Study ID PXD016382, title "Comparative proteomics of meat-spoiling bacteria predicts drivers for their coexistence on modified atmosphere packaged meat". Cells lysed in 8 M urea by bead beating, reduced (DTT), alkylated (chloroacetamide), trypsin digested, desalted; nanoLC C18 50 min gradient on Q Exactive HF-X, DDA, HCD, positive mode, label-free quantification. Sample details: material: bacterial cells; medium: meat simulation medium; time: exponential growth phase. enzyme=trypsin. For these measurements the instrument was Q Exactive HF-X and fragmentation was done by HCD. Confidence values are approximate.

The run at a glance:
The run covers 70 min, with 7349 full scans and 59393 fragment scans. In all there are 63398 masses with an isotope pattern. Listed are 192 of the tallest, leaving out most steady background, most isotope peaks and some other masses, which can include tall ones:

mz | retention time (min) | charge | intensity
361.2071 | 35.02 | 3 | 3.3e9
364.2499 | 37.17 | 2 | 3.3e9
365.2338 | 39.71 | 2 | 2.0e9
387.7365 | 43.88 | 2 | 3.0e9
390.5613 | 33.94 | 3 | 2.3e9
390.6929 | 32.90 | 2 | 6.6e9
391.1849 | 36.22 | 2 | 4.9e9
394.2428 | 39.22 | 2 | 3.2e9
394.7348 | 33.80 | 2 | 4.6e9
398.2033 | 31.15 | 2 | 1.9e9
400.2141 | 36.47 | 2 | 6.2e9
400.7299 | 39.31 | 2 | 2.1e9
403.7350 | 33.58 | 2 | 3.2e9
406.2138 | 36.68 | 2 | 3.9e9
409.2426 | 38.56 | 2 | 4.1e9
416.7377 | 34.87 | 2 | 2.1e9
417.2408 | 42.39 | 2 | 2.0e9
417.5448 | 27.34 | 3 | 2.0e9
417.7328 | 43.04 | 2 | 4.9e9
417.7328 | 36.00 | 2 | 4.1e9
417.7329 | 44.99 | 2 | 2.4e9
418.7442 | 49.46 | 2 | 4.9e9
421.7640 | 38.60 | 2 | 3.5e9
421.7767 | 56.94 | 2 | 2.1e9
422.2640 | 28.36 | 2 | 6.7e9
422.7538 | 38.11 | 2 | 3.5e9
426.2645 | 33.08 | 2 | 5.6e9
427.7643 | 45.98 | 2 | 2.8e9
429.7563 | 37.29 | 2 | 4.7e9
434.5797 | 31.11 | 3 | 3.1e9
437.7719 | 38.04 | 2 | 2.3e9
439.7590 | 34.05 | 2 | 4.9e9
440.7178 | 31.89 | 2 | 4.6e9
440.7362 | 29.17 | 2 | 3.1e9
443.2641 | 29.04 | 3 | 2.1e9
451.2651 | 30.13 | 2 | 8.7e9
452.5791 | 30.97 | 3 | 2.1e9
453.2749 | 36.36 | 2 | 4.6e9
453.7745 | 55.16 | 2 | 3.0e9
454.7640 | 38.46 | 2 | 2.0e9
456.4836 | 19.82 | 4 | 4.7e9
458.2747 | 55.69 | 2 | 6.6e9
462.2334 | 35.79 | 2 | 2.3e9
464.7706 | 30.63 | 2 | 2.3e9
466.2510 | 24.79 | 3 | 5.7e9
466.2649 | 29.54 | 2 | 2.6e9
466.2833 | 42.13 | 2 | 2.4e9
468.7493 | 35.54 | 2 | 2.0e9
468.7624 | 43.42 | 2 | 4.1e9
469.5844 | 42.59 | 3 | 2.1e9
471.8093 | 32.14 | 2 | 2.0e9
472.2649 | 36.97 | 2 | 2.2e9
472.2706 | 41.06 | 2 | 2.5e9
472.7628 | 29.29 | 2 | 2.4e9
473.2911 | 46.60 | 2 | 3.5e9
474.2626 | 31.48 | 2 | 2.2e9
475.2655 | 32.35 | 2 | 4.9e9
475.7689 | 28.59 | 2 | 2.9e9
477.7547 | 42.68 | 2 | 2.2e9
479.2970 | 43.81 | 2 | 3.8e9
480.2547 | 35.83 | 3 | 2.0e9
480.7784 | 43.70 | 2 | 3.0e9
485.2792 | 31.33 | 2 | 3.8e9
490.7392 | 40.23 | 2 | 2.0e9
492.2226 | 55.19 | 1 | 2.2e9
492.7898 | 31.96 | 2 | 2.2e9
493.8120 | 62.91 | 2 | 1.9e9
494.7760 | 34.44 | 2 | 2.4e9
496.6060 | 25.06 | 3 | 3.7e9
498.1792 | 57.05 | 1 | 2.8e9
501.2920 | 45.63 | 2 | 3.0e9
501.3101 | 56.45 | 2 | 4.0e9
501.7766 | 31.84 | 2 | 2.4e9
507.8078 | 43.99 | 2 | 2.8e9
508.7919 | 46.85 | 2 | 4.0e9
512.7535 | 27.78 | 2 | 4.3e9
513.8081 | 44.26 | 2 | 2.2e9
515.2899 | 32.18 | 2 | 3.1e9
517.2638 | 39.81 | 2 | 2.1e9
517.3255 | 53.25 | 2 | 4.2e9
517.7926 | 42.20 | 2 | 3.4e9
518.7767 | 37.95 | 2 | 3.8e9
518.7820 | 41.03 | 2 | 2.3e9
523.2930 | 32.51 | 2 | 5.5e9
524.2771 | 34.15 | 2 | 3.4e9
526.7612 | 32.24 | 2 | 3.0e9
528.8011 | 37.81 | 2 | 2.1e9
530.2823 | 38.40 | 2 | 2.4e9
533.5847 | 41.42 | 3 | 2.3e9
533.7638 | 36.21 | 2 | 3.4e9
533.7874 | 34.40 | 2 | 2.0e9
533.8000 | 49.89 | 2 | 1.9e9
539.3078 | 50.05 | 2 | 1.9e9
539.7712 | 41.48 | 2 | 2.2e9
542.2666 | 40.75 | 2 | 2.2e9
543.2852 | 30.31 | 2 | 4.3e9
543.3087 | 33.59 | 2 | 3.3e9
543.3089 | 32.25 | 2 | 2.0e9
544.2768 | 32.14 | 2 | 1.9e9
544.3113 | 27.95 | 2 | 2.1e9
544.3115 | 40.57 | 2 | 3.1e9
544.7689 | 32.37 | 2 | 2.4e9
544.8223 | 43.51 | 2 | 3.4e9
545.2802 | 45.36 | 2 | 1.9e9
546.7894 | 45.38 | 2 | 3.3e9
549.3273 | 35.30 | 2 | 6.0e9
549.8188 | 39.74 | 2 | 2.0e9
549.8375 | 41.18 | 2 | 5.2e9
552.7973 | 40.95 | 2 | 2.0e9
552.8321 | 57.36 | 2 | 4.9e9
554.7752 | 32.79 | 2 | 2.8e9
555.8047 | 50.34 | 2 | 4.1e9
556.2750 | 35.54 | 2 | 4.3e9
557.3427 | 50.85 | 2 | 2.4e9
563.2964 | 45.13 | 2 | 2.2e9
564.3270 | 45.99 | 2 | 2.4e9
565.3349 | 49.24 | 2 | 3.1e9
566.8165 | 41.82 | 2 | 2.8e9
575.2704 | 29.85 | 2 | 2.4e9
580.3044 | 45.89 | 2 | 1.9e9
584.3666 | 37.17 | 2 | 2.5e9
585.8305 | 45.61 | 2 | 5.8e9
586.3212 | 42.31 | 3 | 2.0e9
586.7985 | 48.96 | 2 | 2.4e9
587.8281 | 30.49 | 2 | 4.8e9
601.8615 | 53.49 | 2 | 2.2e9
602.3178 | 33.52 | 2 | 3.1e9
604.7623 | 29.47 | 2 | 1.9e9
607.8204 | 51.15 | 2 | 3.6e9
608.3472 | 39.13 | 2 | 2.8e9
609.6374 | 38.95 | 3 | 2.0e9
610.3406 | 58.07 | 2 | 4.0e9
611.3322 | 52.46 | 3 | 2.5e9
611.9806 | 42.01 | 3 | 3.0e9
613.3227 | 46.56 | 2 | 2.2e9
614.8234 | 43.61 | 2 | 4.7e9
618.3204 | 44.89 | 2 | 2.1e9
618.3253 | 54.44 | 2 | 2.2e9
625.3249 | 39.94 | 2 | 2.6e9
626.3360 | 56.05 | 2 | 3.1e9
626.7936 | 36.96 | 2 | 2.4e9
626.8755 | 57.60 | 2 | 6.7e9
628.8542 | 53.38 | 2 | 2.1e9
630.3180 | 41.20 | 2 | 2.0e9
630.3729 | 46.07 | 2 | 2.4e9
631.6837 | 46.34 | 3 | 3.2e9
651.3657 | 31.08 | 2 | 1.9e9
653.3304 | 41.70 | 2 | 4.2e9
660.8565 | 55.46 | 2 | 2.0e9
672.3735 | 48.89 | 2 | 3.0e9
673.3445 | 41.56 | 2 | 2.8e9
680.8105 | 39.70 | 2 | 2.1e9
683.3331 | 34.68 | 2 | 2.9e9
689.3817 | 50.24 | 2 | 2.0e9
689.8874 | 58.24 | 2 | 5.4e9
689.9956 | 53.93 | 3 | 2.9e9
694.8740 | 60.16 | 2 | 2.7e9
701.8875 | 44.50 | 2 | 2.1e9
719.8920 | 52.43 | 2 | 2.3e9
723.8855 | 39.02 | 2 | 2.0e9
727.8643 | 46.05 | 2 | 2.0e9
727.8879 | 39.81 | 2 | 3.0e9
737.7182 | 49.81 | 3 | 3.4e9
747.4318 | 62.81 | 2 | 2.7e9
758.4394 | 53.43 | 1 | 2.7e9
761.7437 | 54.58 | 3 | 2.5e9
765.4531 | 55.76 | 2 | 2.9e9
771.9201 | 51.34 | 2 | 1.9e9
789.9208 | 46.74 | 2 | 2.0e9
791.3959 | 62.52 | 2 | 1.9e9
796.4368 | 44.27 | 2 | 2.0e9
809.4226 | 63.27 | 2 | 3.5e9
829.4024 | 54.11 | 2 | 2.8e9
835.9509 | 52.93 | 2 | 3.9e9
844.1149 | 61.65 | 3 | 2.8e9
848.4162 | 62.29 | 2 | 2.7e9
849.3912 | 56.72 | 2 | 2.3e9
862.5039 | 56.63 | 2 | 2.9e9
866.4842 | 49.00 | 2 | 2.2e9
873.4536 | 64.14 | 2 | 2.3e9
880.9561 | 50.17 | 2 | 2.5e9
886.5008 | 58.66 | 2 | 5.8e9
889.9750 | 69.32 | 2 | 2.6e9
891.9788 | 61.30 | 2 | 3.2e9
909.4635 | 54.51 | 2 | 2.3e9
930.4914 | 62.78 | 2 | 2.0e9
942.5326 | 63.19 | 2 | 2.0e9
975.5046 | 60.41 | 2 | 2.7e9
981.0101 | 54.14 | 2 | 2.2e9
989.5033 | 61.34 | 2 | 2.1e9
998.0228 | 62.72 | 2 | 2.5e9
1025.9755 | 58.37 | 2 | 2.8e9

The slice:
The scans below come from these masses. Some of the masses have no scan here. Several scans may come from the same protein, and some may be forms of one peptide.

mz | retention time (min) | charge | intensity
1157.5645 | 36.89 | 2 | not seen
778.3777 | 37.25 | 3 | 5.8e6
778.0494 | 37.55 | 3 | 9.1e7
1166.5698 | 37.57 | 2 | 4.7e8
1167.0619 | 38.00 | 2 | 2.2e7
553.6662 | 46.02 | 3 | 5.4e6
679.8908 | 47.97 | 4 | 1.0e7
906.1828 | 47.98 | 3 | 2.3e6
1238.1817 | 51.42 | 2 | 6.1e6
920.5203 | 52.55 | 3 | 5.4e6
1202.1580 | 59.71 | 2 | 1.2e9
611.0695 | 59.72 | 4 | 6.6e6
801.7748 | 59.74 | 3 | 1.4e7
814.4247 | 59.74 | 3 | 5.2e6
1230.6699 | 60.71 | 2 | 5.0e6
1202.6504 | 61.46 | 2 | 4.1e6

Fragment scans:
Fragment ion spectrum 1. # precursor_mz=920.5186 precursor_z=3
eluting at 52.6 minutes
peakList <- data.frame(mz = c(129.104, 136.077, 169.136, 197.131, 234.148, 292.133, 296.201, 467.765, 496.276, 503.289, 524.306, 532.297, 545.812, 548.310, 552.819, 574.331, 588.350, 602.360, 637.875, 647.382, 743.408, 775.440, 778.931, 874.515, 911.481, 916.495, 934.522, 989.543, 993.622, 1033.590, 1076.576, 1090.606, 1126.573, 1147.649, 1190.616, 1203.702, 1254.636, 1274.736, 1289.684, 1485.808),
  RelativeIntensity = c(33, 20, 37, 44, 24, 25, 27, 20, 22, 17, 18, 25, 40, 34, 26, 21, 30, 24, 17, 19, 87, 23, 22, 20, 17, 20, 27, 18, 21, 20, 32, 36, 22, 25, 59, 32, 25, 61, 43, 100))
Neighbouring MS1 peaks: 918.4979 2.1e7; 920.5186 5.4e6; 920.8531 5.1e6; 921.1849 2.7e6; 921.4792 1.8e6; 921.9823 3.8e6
ID: [Carbamyl]-LKDHQVAVVGIAPVVNSDVQVSNISK (uncertain, 40%)
Source protein: Phosphate-binding protein (C122C_0470, A0A9Q3SWW7), if the peptide is right
Fragment matches: y_2+ 234.148, y_5+ 548.310, y_6+ 647.382, y_7+ 775.440, y_8+ 874.515, y_9+ 989.543, y_10+ 1076.576, y_11+ 1190.616, y_12+ 1289.684, y_14+ 1485.808, y_14++ 743.408, y_15++ 778.931, b_8+ 934.522, b_8++ 467.765, b_9+ 1033.590, b_10+ 1090.606, b_10++ 545.812, b_11+ 1203.702, b_11++ 602.360, b_12+ 1274.736, b_12++ 637.875, a_1+ 129.104, internal-PV-CO 169.136, internal-PV 197.131, internal-PVV 296.201

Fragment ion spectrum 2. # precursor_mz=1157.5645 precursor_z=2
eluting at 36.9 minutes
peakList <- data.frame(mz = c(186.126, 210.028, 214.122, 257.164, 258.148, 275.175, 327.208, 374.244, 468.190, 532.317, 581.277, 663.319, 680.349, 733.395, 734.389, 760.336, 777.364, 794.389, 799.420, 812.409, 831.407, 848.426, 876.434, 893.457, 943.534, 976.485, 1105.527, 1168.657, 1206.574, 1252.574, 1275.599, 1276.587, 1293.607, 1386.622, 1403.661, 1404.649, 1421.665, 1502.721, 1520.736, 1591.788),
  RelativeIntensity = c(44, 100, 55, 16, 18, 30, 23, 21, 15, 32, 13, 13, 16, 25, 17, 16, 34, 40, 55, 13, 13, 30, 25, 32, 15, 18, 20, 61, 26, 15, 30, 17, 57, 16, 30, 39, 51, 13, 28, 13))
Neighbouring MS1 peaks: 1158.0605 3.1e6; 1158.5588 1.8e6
ID: NVLD[Dehydrated]GQNAVQSTEQDSNGTVQK (probable, 85%)
Source protein: Phosphate-binding protein (C122C_0470, A0A9Q3SWW7)
Fragment matches: y_2+ 275.175, y_3+ 374.244, y_5+ 532.317, y_7+ 733.395, y_8+ 848.426, y_9+ 976.485, y_10+ 1105.527, y_11+ 1206.574, y_12+ 1293.607, y_13+ 1421.665, y_14+ 1520.736, y_15+ 1591.788, b_2+ 214.122, b_3+ 327.208, b_8+ 794.389, b_9+ 893.457, y_2-H2O+ 257.164, y_2-NH3+ 258.148, y_12-H2O+ 1275.599, y_12-NH3+ 1276.587, y_13-H2O+ 1403.661, y_13-NH3+ 1404.649, y_14-H2O+ 1502.721, b_8-NH3+ 777.364, b_9-NH3+ 876.434, a_2+ 186.126

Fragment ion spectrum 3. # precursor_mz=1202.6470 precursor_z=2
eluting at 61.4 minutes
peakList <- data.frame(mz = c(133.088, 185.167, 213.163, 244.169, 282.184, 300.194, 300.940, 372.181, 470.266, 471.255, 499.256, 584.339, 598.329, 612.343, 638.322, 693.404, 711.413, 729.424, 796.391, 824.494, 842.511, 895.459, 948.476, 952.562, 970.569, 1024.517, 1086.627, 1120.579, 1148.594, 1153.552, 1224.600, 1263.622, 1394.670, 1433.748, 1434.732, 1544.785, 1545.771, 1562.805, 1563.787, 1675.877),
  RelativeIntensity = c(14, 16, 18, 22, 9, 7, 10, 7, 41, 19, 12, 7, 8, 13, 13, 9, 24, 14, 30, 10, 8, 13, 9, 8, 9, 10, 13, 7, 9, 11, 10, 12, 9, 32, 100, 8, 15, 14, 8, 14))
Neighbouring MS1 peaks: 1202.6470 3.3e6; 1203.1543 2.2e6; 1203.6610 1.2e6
ID: VLSLGSTALQPLAEQ[Deamidated]VGTSFQEK (probable, 90%)
Source protein: Phosphate-binding protein (C122C_0470, A0A9Q3SWW7)
Fragment matches: y_5+ 638.322, y_7+ 796.391, y_8+ 895.459, y_10+ 1153.552, y_11+ 1224.600, y_13+ 1434.732, y_15+ 1675.877, b_2+ 213.163, b_3+ 300.194, b_8+ 729.424, b_9+ 842.511, b_10+ 970.569, y_14-H2O+ 1544.785, y_14-NH3+ 1545.771, b_3-H2O+ 282.184, b_8-H2O+ 711.413, b_9-H2O+ 824.494, b_10-H2O+ 952.562, a_2+ 185.167

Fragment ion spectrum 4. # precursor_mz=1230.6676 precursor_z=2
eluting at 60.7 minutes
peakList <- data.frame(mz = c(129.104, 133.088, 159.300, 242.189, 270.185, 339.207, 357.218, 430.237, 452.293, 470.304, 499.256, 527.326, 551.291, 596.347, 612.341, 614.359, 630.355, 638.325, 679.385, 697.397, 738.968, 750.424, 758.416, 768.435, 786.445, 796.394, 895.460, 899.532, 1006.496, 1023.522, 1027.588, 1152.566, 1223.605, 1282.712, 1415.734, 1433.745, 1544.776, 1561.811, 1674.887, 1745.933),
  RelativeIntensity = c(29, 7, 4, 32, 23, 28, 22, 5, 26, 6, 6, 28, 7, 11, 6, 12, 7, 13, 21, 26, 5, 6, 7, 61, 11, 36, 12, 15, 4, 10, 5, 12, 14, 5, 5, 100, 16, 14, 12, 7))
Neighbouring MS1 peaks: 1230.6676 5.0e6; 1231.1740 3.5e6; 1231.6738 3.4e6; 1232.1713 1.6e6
Compared with scan 3, this peptide measures about 56.04 Da heavier. Shared peaks include that scan's y_5+, y_7+ and y_8+.
ID: [Carbamidomethyl]-VLSLGSTALQPLAEQVGTSFQEK (favoured, 75%)
Source protein: Phosphate-binding protein (C122C_0470, A0A9Q3SWW7), if the peptide is right
Fragment matches: y_4+ 551.291, y_5+ 638.325, y_7+ 796.394, y_8+ 895.460, y_9+ 1023.522, y_10+ 1152.566, y_11+ 1223.605, y_13+ 1433.745, y_14+ 1561.811, y_15+ 1674.887, y_16+ 1745.933, b_2+ 270.185, b_3+ 357.218, b_4+ 470.304, b_5+ 527.326, b_6+ 614.359, b_8+ 786.445, b_9+ 899.532, b_10+ 1027.588, y_9-NH3+ 1006.496, y_13-H2O+ 1415.734, y_14-NH3+ 1544.776, b_3-H2O+ 339.207, b_4-H2O+ 452.293, b_6-H2O+ 596.347, b_7-H2O+ 697.397, b_8-H2O+ 768.435, a_1+ 129.104, a_2+ 242.189

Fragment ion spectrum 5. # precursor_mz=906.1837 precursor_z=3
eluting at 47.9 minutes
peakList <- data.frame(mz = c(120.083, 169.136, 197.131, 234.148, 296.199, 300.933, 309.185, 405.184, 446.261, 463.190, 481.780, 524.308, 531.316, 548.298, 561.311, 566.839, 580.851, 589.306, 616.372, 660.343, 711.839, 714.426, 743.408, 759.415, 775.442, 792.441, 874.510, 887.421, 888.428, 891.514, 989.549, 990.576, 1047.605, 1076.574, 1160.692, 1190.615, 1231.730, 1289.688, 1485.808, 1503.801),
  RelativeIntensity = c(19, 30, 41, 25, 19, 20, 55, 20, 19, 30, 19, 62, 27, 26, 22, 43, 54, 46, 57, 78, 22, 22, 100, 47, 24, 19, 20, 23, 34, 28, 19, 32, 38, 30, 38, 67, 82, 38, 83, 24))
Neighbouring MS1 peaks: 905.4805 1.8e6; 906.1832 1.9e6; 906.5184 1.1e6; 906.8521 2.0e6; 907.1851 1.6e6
ID: LKDHQVAVVGIAPVVNSDVQVSNISK (secure, 99%)
Source protein: Phosphate-binding protein (C122C_0470, A0A9Q3SWW7)
Fragment matches: y_2+ 234.148, y_7+ 775.442, y_8+ 874.510, y_9+ 989.549, y_10+ 1076.574, y_11+ 1190.615, y_12+ 1289.688, y_14+ 1485.808, y_14++ 743.408, b_7+ 792.441, b_8+ 891.514, b_8++ 446.261, b_9+ 990.576, b_10+ 1047.605, b_10++ 524.308, b_11+ 1160.692, b_11++ 580.851, b_12+ 1231.730, b_12++ 616.372, b_14++ 714.426, internal-PV-CO 169.136, internal-PV 197.131, internal-PVV 296.199

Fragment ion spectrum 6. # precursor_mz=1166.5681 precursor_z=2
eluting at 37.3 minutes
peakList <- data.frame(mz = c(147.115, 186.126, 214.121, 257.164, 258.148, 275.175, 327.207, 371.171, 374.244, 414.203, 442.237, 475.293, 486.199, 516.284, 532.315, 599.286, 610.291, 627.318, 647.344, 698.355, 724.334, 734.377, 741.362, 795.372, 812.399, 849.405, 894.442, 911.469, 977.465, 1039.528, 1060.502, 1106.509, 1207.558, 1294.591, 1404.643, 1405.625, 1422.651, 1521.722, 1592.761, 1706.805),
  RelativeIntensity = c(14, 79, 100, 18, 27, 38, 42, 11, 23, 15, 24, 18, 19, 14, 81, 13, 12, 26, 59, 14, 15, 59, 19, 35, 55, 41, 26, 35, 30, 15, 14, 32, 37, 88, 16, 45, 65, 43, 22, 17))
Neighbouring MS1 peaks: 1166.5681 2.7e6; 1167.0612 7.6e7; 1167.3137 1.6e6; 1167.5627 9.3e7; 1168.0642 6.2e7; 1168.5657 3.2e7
Relative to scan 2, the neutral mass is about 18.01 Da heavier. Recurring here: that scan's b_2+, b_3+, y_2+, y_3+ and y_5+. Moved by the same mass: that scan's b_8+ to 812.399, b_9+ to 911.469.
ID: NVLDGQNAVQSTEQDSNGTVQK (secure, 98%)
Source protein: Phosphate-binding protein (C122C_0470, A0A9Q3SWW7)
Fragment matches: y_1+ 147.115, y_2+ 275.175, y_3+ 374.244, y_4+ 475.293, y_5+ 532.315, b_2+ 214.121, b_3+ 327.207, b_4+ 442.237, b_6+ 627.318, b_7+ 741.362, b_8+ 812.399, b_9+ 911.469, b_10+ 1039.528, y_2-H2O+ 257.164, y_2-NH3+ 258.148, y_13-NH3+ 1404.643, b_6-NH3+ 610.291, b_7-NH3+ 724.334, b_8-NH3+ 795.372, b_9-NH3+ 894.442, a_2+ 186.126, internal-GQNA 371.171, internal-LDGQ 414.203

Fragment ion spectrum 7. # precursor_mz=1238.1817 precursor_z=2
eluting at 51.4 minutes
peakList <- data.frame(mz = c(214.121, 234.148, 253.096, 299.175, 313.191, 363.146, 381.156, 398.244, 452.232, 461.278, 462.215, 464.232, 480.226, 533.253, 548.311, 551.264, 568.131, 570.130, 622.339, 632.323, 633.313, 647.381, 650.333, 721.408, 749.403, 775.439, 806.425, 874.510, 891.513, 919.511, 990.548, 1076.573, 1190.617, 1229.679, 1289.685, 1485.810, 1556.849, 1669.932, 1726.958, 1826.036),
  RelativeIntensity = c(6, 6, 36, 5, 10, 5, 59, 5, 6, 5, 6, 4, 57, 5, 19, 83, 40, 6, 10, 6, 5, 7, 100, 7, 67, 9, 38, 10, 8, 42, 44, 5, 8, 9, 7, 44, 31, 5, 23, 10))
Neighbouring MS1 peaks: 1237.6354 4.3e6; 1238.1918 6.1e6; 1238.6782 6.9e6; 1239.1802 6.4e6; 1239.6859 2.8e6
Relative to scan 5, this peptide measures about 241.18 Da lighter. The peaks in common include scan 5's y_2+, y_7+, y_8+, y_10+, y_11+, y_12+ and y_14+. Shifted by that mass: scan 5's b_7+ to 551.264 (b_5+ here), b_8+ to 650.333 (b_6+ here), b_9+ to 749.403 (b_7+ here), b_10+ to 806.425 (b_8+ here), b_11+ to 919.511 (b_9+ here).
ID: DHQVAVVGIAPVVNSDVQVSNISK (secure, 99%)
Source protein: Phosphate-binding protein (C122C_0470, A0A9Q3SWW7)
Fragment matches: y_2+ 234.148, y_4+ 461.278, y_5+ 548.311, y_6+ 647.381, y_7+ 775.439, y_8+ 874.510, y_10+ 1076.573, y_11+ 1190.617, y_12+ 1289.685, y_14+ 1485.810, y_15+ 1556.849, y_16+ 1669.932, y_17+ 1726.958, y_18+ 1826.036, b_2+ 253.096, b_3+ 381.156, b_4+ 480.226, b_5+ 551.264, b_6+ 650.333, b_7+ 749.403, b_8+ 806.425, b_9+ 919.511, b_10+ 990.548, b_3-H2O+ 363.146, b_4-H2O+ 462.215, b_5-H2O+ 533.253, b_6-H2O+ 632.323, b_6-NH3+ 633.313, a_4+ 452.232, a_6+ 622.339, a_7+ 721.408, a_9+ 891.513, internal-VN 214.121, internal-QVA 299.175, internal-VVN 313.191, internal-QVAV 398.244

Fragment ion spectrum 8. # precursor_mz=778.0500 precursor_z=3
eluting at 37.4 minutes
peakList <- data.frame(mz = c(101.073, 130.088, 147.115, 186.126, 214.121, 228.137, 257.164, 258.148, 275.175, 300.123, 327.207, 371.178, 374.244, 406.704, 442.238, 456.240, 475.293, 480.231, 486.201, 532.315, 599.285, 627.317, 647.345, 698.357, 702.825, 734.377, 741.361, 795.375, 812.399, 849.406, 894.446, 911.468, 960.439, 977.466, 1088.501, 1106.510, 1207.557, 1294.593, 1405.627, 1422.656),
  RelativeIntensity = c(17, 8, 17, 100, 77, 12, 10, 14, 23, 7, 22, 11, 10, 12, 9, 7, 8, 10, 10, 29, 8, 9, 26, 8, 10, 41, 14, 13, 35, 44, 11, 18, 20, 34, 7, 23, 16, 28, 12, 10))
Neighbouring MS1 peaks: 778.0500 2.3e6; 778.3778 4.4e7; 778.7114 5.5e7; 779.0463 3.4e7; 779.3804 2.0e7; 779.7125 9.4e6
Same neutral mass as scan 6, at another charge and at about the same time. The peaks in common include scan 6's b_7+, b_8+, b_9+, y_1+, y_2+, y_3+, y_4+ and y_5+.
ID: NVLDGQNAVQSTEQDSNGTVQK (probable, 90%); or NVLDGQNAVQSTQEDSNGTVQK (outside chance, 10%)
These differ by one swap of neighbours.
Source protein: Phosphate-binding protein (C122C_0470, A0A9Q3SWW7)
Fragment matches, assuming the first: y_1+ 147.115, y_2+ 275.175, y_3+ 374.244, y_4+ 475.293, y_5+ 532.315, b_2+ 214.121, b_3+ 327.207, b_4+ 442.238, b_6+ 627.317, b_7+ 741.361, b_8+ 812.399, b_9+ 911.468, y_1-NH3+ 130.088, y_2-H2O+ 257.164, y_2-NH3+ 258.148, y_9-NH3++ 480.231, y_10-NH3+ 1088.501, y_13-NH3++ 702.825, b_8-NH3+ 795.375, b_9-NH3+ 894.446, a_2+ 186.126, internal-VQ 228.137, immonium Q 101.073

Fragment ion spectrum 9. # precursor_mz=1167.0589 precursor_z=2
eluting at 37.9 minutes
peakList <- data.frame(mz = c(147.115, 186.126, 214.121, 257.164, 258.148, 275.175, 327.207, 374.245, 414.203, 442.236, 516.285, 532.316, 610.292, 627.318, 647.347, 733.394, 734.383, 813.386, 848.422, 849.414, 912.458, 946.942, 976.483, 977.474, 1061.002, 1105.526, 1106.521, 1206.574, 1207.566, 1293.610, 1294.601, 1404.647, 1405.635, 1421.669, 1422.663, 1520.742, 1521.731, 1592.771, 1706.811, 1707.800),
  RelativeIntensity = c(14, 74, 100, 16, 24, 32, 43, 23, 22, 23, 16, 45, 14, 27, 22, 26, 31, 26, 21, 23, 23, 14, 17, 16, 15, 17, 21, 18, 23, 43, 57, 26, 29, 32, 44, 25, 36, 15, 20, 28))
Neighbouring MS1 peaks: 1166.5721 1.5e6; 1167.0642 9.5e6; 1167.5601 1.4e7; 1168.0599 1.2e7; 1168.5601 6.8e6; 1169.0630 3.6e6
Against scan 8, this peptide measures about 0.98 Da heavier. Shared peaks include scan 8's b_2+, b_3+, b_4+, b_6+, y_1+, y_2+, y_3+ and y_5+. Moved by the same mass: scan 8's b_8+ to 813.386, b_9+ to 912.458.
ID: NVLDGQN[Deamidated]AVQSTEQDSNGTVQK (favoured, 65%); or NVLDGQNAVQSTEQDSN[Deamidated]GTVQK (outside chance, 10%)
Localization is not certain.
Source protein: Phosphate-binding protein (C122C_0470, A0A9Q3SWW7), if the peptide is right
Fragment matches, assuming the first: y_1+ 147.115, y_2+ 275.175, y_3+ 374.245, y_5+ 532.316, y_7+ 733.394, y_8+ 848.422, y_9+ 976.483, y_10+ 1105.526, y_11+ 1206.574, y_12+ 1293.610, y_13+ 1421.669, y_14+ 1520.742, y_16+ 1706.811, b_2+ 214.121, b_3+ 327.207, b_4+ 442.236, b_6+ 627.318, b_8+ 813.386, b_9+ 912.458, y_2-H2O+ 257.164, y_2-NH3+ 258.148, y_13-NH3+ 1404.647, b_6-NH3+ 610.292, a_2+ 186.126, internal-LDGQ 414.203, y_10+ iso1 1106.521, y_13+ iso1 1422.663, y_16+ iso1 1707.800

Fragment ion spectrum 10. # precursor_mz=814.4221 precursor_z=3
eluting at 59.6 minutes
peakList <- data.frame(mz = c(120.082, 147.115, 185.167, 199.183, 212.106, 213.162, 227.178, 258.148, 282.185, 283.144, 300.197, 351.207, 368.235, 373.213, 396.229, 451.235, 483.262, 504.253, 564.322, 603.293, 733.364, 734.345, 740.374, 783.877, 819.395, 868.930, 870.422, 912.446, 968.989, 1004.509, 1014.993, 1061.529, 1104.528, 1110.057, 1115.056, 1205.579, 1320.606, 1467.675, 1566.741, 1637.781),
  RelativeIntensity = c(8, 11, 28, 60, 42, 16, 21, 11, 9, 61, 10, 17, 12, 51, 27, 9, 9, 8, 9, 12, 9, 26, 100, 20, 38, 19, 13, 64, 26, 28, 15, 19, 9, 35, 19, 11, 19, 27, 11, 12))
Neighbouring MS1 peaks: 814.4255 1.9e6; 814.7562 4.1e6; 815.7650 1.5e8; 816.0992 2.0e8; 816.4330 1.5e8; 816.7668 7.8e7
ID: VLSLGSTALQPLAEQVGTSFQEK with a calcium ion in place of two protons (+37.947 Da) (unlocalised) (outside chance, 35%)
Source protein: Phosphate-binding protein (C122C_0470, A0A9Q3SWW7), if the peptide is right
Fragment matches: y_1+ 147.115, y_19++ 1014.993, y_21++ 1115.056, b_2+ 213.162, b_3+ 300.197, y_2-H2O+ 258.148, b_3-H2O+ 282.185, a_2+ 185.167, immonium F 120.082

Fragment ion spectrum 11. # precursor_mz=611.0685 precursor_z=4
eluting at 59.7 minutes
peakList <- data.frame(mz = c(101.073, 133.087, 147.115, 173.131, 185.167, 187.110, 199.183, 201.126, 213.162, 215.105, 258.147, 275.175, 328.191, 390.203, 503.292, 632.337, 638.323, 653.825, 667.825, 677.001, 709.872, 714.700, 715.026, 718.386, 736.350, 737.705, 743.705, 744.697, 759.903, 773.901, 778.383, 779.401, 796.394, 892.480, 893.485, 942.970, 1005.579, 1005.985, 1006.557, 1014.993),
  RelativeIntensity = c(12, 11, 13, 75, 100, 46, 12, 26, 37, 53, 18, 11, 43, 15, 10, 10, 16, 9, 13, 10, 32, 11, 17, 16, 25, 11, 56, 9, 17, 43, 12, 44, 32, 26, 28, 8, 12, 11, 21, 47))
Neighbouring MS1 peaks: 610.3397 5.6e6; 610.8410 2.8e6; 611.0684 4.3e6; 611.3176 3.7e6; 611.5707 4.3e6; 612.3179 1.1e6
ID: VLSLGSTALQPLAEQVGTSFQEK with a calcium ion in place of two protons (+37.947 Da); the site is not settled (uncertain, 40%)
Source protein: Phosphate-binding protein (C122C_0470, A0A9Q3SWW7), if the peptide is right
Fragment matches: y_1+ 147.115, y_5+ 638.323, y_7+ 796.394, y_13++ 736.350, y_17++ 942.970, y_19++ 1014.993, b_2+ 213.162, y_2-H2O+ 258.147, y_7-H2O+ 778.383, y_19-H2O++ 1005.985, a_2+ 185.167, immonium Q 101.073

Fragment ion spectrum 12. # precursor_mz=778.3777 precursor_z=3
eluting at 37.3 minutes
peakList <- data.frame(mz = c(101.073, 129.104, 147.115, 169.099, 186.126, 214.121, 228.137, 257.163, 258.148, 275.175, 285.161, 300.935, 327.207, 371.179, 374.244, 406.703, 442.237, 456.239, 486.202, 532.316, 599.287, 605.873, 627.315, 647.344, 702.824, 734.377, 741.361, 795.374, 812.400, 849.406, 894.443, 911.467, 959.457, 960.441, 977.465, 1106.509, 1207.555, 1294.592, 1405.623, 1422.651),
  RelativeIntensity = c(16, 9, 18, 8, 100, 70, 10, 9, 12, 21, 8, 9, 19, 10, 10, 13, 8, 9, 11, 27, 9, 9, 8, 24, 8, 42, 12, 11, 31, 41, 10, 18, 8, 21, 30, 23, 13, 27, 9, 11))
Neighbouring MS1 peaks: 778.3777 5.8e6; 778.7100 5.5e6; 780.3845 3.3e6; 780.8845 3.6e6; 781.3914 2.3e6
Compared with scan 8, this peptide measures about 0.98 Da heavier. The peaks in common include scan 8's b_6+, b_7+, b_8+, b_9+, y_1+, y_2+, y_3+ and y_5+.
ID: NVLDGQNAVQSTEQDSN[Deamidated]GTVQK (secure, 99%)
Source protein: Phosphate-binding protein (C122C_0470, A0A9Q3SWW7)
Fragment matches: y_1+ 147.115, y_2+ 275.175, y_3+ 374.244, y_5+ 532.316, y_6+ 647.344, y_7+ 734.377, y_8+ 849.406, y_9+ 977.465, y_10+ 1106.509, y_11+ 1207.555, y_12+ 1294.592, y_13+ 1422.651, b_2+ 214.121, b_3+ 327.207, b_4+ 442.237, b_6+ 627.315, b_7+ 741.361, b_8+ 812.400, b_9+ 911.467, y_1-H2O+ 129.104, y_2-H2O+ 257.163, y_2-NH3+ 258.148, y_9-H2O+ 959.457, y_9-NH3+ 960.441, y_13-NH3+ 1405.623, y_13-H2O++ 702.824, b_8-NH3+ 795.374, b_9-NH3+ 894.443, a_2+ 186.126, internal-VQ 228.137, internal-NAV 285.161, immonium Q 101.073

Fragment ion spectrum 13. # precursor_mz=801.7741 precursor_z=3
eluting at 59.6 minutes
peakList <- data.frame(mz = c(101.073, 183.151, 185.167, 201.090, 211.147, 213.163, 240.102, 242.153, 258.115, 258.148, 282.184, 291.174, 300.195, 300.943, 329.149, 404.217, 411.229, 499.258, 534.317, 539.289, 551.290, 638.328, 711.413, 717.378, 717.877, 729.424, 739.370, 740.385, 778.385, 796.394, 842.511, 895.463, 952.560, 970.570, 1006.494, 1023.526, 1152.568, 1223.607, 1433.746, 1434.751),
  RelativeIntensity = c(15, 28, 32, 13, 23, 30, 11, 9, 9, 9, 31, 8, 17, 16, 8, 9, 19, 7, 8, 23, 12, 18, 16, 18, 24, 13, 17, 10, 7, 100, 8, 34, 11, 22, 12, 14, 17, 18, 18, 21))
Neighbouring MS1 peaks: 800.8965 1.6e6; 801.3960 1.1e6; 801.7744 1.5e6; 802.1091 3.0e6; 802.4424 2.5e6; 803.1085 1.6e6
Against scan 3, the neutral mass is about 0.98 Da lighter. Shared peaks include scan 3's b_2+, b_3+, b_8+, b_9+, b_10+, y_5+, y_7+ and y_8+. Moved by the same mass: scan 3's y_10+ to 1152.568, y_11+ to 1223.607, y_13+ to 1433.746.
ID: VLSLGSTALQPLAEQVGTSFQEK (secure, 99%)
Source protein: Phosphate-binding protein (C122C_0470, A0A9Q3SWW7)
Fragment matches: y_3+ 404.217, y_4+ 551.290, y_5+ 638.328, y_6+ 739.370, y_7+ 796.394, y_8+ 895.463, y_9+ 1023.526, y_10+ 1152.568, y_11+ 1223.607, y_13+ 1433.746, y_13++ 717.378, b_2+ 213.163, b_3+ 300.195, b_8+ 729.424, b_9+ 842.511, b_10+ 970.570, y_2-H2O+ 258.148, y_7-H2O+ 778.385, y_9-NH3+ 1006.494, b_3-H2O+ 282.184, b_8-H2O+ 711.413, b_10-H2O+ 952.560, a_2+ 185.167, internal-PL-CO 183.151, internal-AE 201.090, internal-PL 211.147, internal-LQ 242.153, internal-AEQ 329.149, internal-PLAE 411.229, internal-PLAEQ 539.289, immonium Q 101.073, y_13++ iso1 717.877, y_13+ iso1 1434.751

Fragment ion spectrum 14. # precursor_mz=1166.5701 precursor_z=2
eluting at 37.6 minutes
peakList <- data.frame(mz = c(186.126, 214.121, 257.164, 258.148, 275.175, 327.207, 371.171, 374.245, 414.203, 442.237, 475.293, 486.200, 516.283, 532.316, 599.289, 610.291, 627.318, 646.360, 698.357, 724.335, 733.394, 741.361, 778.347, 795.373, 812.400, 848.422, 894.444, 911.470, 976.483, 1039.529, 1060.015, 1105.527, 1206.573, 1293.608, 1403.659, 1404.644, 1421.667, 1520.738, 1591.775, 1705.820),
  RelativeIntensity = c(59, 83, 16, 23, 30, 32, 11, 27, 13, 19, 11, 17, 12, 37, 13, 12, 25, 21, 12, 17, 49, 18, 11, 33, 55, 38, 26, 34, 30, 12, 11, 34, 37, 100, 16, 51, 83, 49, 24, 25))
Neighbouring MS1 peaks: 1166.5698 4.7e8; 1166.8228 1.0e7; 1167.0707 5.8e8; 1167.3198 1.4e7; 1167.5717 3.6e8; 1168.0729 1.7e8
Same neutral mass as scan 8, in a different charge state and at about the same time. The peaks in common include scan 8's b_6+, b_7+, b_8+, b_9+, y_2+, y_3+, y_4+ and y_5+.
ID: NVLDGQNAVQSTEQDSNGTVQK (secure, 99%)
Source protein: Phosphate-binding protein (C122C_0470, A0A9Q3SWW7)
Fragment matches: y_2+ 275.175, y_3+ 374.245, y_4+ 475.293, y_5+ 532.316, y_6+ 646.360, y_7+ 733.394, y_8+ 848.422, y_9+ 976.483, y_10+ 1105.527, y_11+ 1206.573, y_12+ 1293.608, y_13+ 1421.667, y_14+ 1520.738, y_15+ 1591.775, y_16+ 1705.820, y_20++ 1060.015, b_2+ 214.121, b_3+ 327.207, b_4+ 442.237, b_6+ 627.318, b_7+ 741.361, b_8+ 812.400, b_9+ 911.470, b_10+ 1039.529, y_2-H2O+ 257.164, y_2-NH3+ 258.148, y_13-H2O+ 1403.659, y_13-NH3+ 1404.644, b_6-NH3+ 610.291, b_7-NH3+ 724.335, b_8-NH3+ 795.373, b_9-NH3+ 894.444, a_2+ 186.126, internal-GQNA 371.171, internal-LDGQ 414.203

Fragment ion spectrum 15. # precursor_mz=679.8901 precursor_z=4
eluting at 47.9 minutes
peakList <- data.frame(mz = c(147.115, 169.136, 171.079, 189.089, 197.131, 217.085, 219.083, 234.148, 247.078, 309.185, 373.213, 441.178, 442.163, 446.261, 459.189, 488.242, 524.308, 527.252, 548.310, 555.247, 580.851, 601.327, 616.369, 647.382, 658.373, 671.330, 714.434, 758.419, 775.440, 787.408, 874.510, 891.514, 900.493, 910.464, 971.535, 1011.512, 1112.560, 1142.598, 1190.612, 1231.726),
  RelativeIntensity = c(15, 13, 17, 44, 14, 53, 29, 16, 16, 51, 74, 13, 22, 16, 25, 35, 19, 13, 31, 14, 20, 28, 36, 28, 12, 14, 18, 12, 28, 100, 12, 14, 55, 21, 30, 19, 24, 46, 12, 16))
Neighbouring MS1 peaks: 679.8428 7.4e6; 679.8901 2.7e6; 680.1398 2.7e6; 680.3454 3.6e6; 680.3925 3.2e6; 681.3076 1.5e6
The same neutral mass as scan 5, at another charge and at about the same time. Recurring here: that scan's b_11++, b_12+, b_12++, b_14++, y_2+, y_7+, y_8+ and y_11+.
ID: LKDHQVAVVGIAPVVNSDVQVSNISK (probable, 90%)
Source protein: Phosphate-binding protein (C122C_0470, A0A9Q3SWW7)
Fragment matches: y_1+ 147.115, y_2+ 234.148, y_5+ 548.310, y_6+ 647.382, y_7+ 775.440, y_8+ 874.510, y_11+ 1190.612, b_8+ 891.514, b_8++ 446.261, b_10++ 524.308, b_11++ 580.851, b_12+ 1231.726, b_12++ 616.369, b_14++ 714.434, y_7-NH3+ 758.419
Looks chimeric with: SEGNAIWLDPEK [z=2] - b_2+ 217.085, y_3+ 373.213, b_5+ 459.189, y_4+ 488.242, y_5+ 601.327, y_6+ 787.408, y_7+ 900.493, y_8+ 971.535, y_10+ 1142.598

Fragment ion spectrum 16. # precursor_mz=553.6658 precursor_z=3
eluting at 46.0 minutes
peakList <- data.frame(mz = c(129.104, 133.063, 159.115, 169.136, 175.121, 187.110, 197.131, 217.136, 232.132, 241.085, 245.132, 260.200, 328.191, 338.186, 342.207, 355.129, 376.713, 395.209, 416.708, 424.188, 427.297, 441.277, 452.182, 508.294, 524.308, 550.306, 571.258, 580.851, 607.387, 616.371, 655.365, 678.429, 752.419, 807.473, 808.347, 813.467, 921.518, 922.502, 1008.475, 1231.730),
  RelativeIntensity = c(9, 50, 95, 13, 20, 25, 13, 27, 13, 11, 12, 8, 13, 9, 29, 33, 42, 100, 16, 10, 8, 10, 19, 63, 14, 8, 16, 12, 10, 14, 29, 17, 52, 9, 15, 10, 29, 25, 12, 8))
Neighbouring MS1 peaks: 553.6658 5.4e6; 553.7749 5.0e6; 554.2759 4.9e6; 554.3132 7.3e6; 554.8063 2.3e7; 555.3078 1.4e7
Compared with scan 5, the neutral mass is about 1057.55 Da lighter. The peaks in common include that scan's b_10++, b_11++, b_12+ and b_12++. Shifted by that mass: that scan's y_11+ to 133.063 (y_1+ here), y_12+ to 232.132 (y_2+ here).
ID: LKDHQVAVVGIAPVVN (probable, 90%)
Source protein: Phosphate-binding protein (C122C_0470, A0A9Q3SWW7)
Fragment matches: y_1+ 133.063, y_2+ 232.132, b_10++ 524.308, b_11++ 580.851, b_12+ 1231.730, b_12++ 616.371

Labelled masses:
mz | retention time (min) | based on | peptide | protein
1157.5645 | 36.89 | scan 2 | NVLD[Dehydrated]GQNAVQSTEQDSNGTVQK | Phosphate-binding protein (A0A9Q3SWW7)
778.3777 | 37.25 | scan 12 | NVLDGQNAVQSTEQDSN[Deamidated]GTVQK | Phosphate-binding protein (A0A9Q3SWW7)
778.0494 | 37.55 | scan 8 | NVLDGQNAVQSTEQDSNGTVQK | Phosphate-binding protein (A0A9Q3SWW7)
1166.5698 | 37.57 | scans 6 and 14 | NVLDGQNAVQSTEQDSNGTVQK | Phosphate-binding protein (A0A9Q3SWW7)
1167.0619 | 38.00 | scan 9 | NVLDGQN[Deamidated]AVQSTEQDSNGTVQK (uncertain) | Phosphate-binding protein (A0A9Q3SWW7), if the peptide is right
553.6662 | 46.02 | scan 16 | LKDHQVAVVGIAPVVN | Phosphate-binding protein (A0A9Q3SWW7)
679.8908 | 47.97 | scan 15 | LKDHQVAVVGIAPVVNSDVQVSNISK | Phosphate-binding protein (A0A9Q3SWW7)
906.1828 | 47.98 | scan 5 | LKDHQVAVVGIAPVVNSDVQVSNISK | Phosphate-binding protein (A0A9Q3SWW7)
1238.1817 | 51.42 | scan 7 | DHQVAVVGIAPVVNSDVQVSNISK | Phosphate-binding protein (A0A9Q3SWW7)
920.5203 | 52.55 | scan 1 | [Carbamyl]-LKDHQVAVVGIAPVVNSDVQVSNISK (only a guess) | Phosphate-binding protein (A0A9Q3SWW7), if the peptide is right
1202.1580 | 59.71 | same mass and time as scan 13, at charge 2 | VLSLGSTALQPLAEQVGTSFQEK | Phosphate-binding protein (A0A9Q3SWW7)
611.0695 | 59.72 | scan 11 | VLSLGSTALQPLAEQVGTSFQEK with a calcium ion in place of two protons (+37.947 Da) (unlocalised) (only a guess) | Phosphate-binding protein (A0A9Q3SWW7), if the peptide is right
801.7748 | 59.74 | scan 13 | VLSLGSTALQPLAEQVGTSFQEK | Phosphate-binding protein (A0A9Q3SWW7)
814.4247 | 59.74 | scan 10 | VLSLGSTALQPLAEQVGTSFQEK, carrying a calcium ion in place of two protons (+37.947 Da) at an undetermined site (only a guess) | Phosphate-binding protein (A0A9Q3SWW7), if the peptide is right
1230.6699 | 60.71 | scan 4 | [Carbamidomethyl]-VLSLGSTALQPLAEQVGTSFQEK (uncertain) | Phosphate-binding protein (A0A9Q3SWW7), if the peptide is right
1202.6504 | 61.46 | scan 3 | VLSLGSTALQPLAEQ[Deamidated]VGTSFQEK | Phosphate-binding protein (A0A9Q3SWW7)

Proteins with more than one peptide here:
- Scans 2, 3, 5, 6, 7, 8, 12, 13, 14, 15 and 16: 5 peptides of Phosphate-binding protein (C122C_0470, A0A9Q3SWW7). These scans cover residues 45-67, 112-137 and 179-200 of its 301 residues. Scans 1, 4, 9, 10 and 11 may belong here too.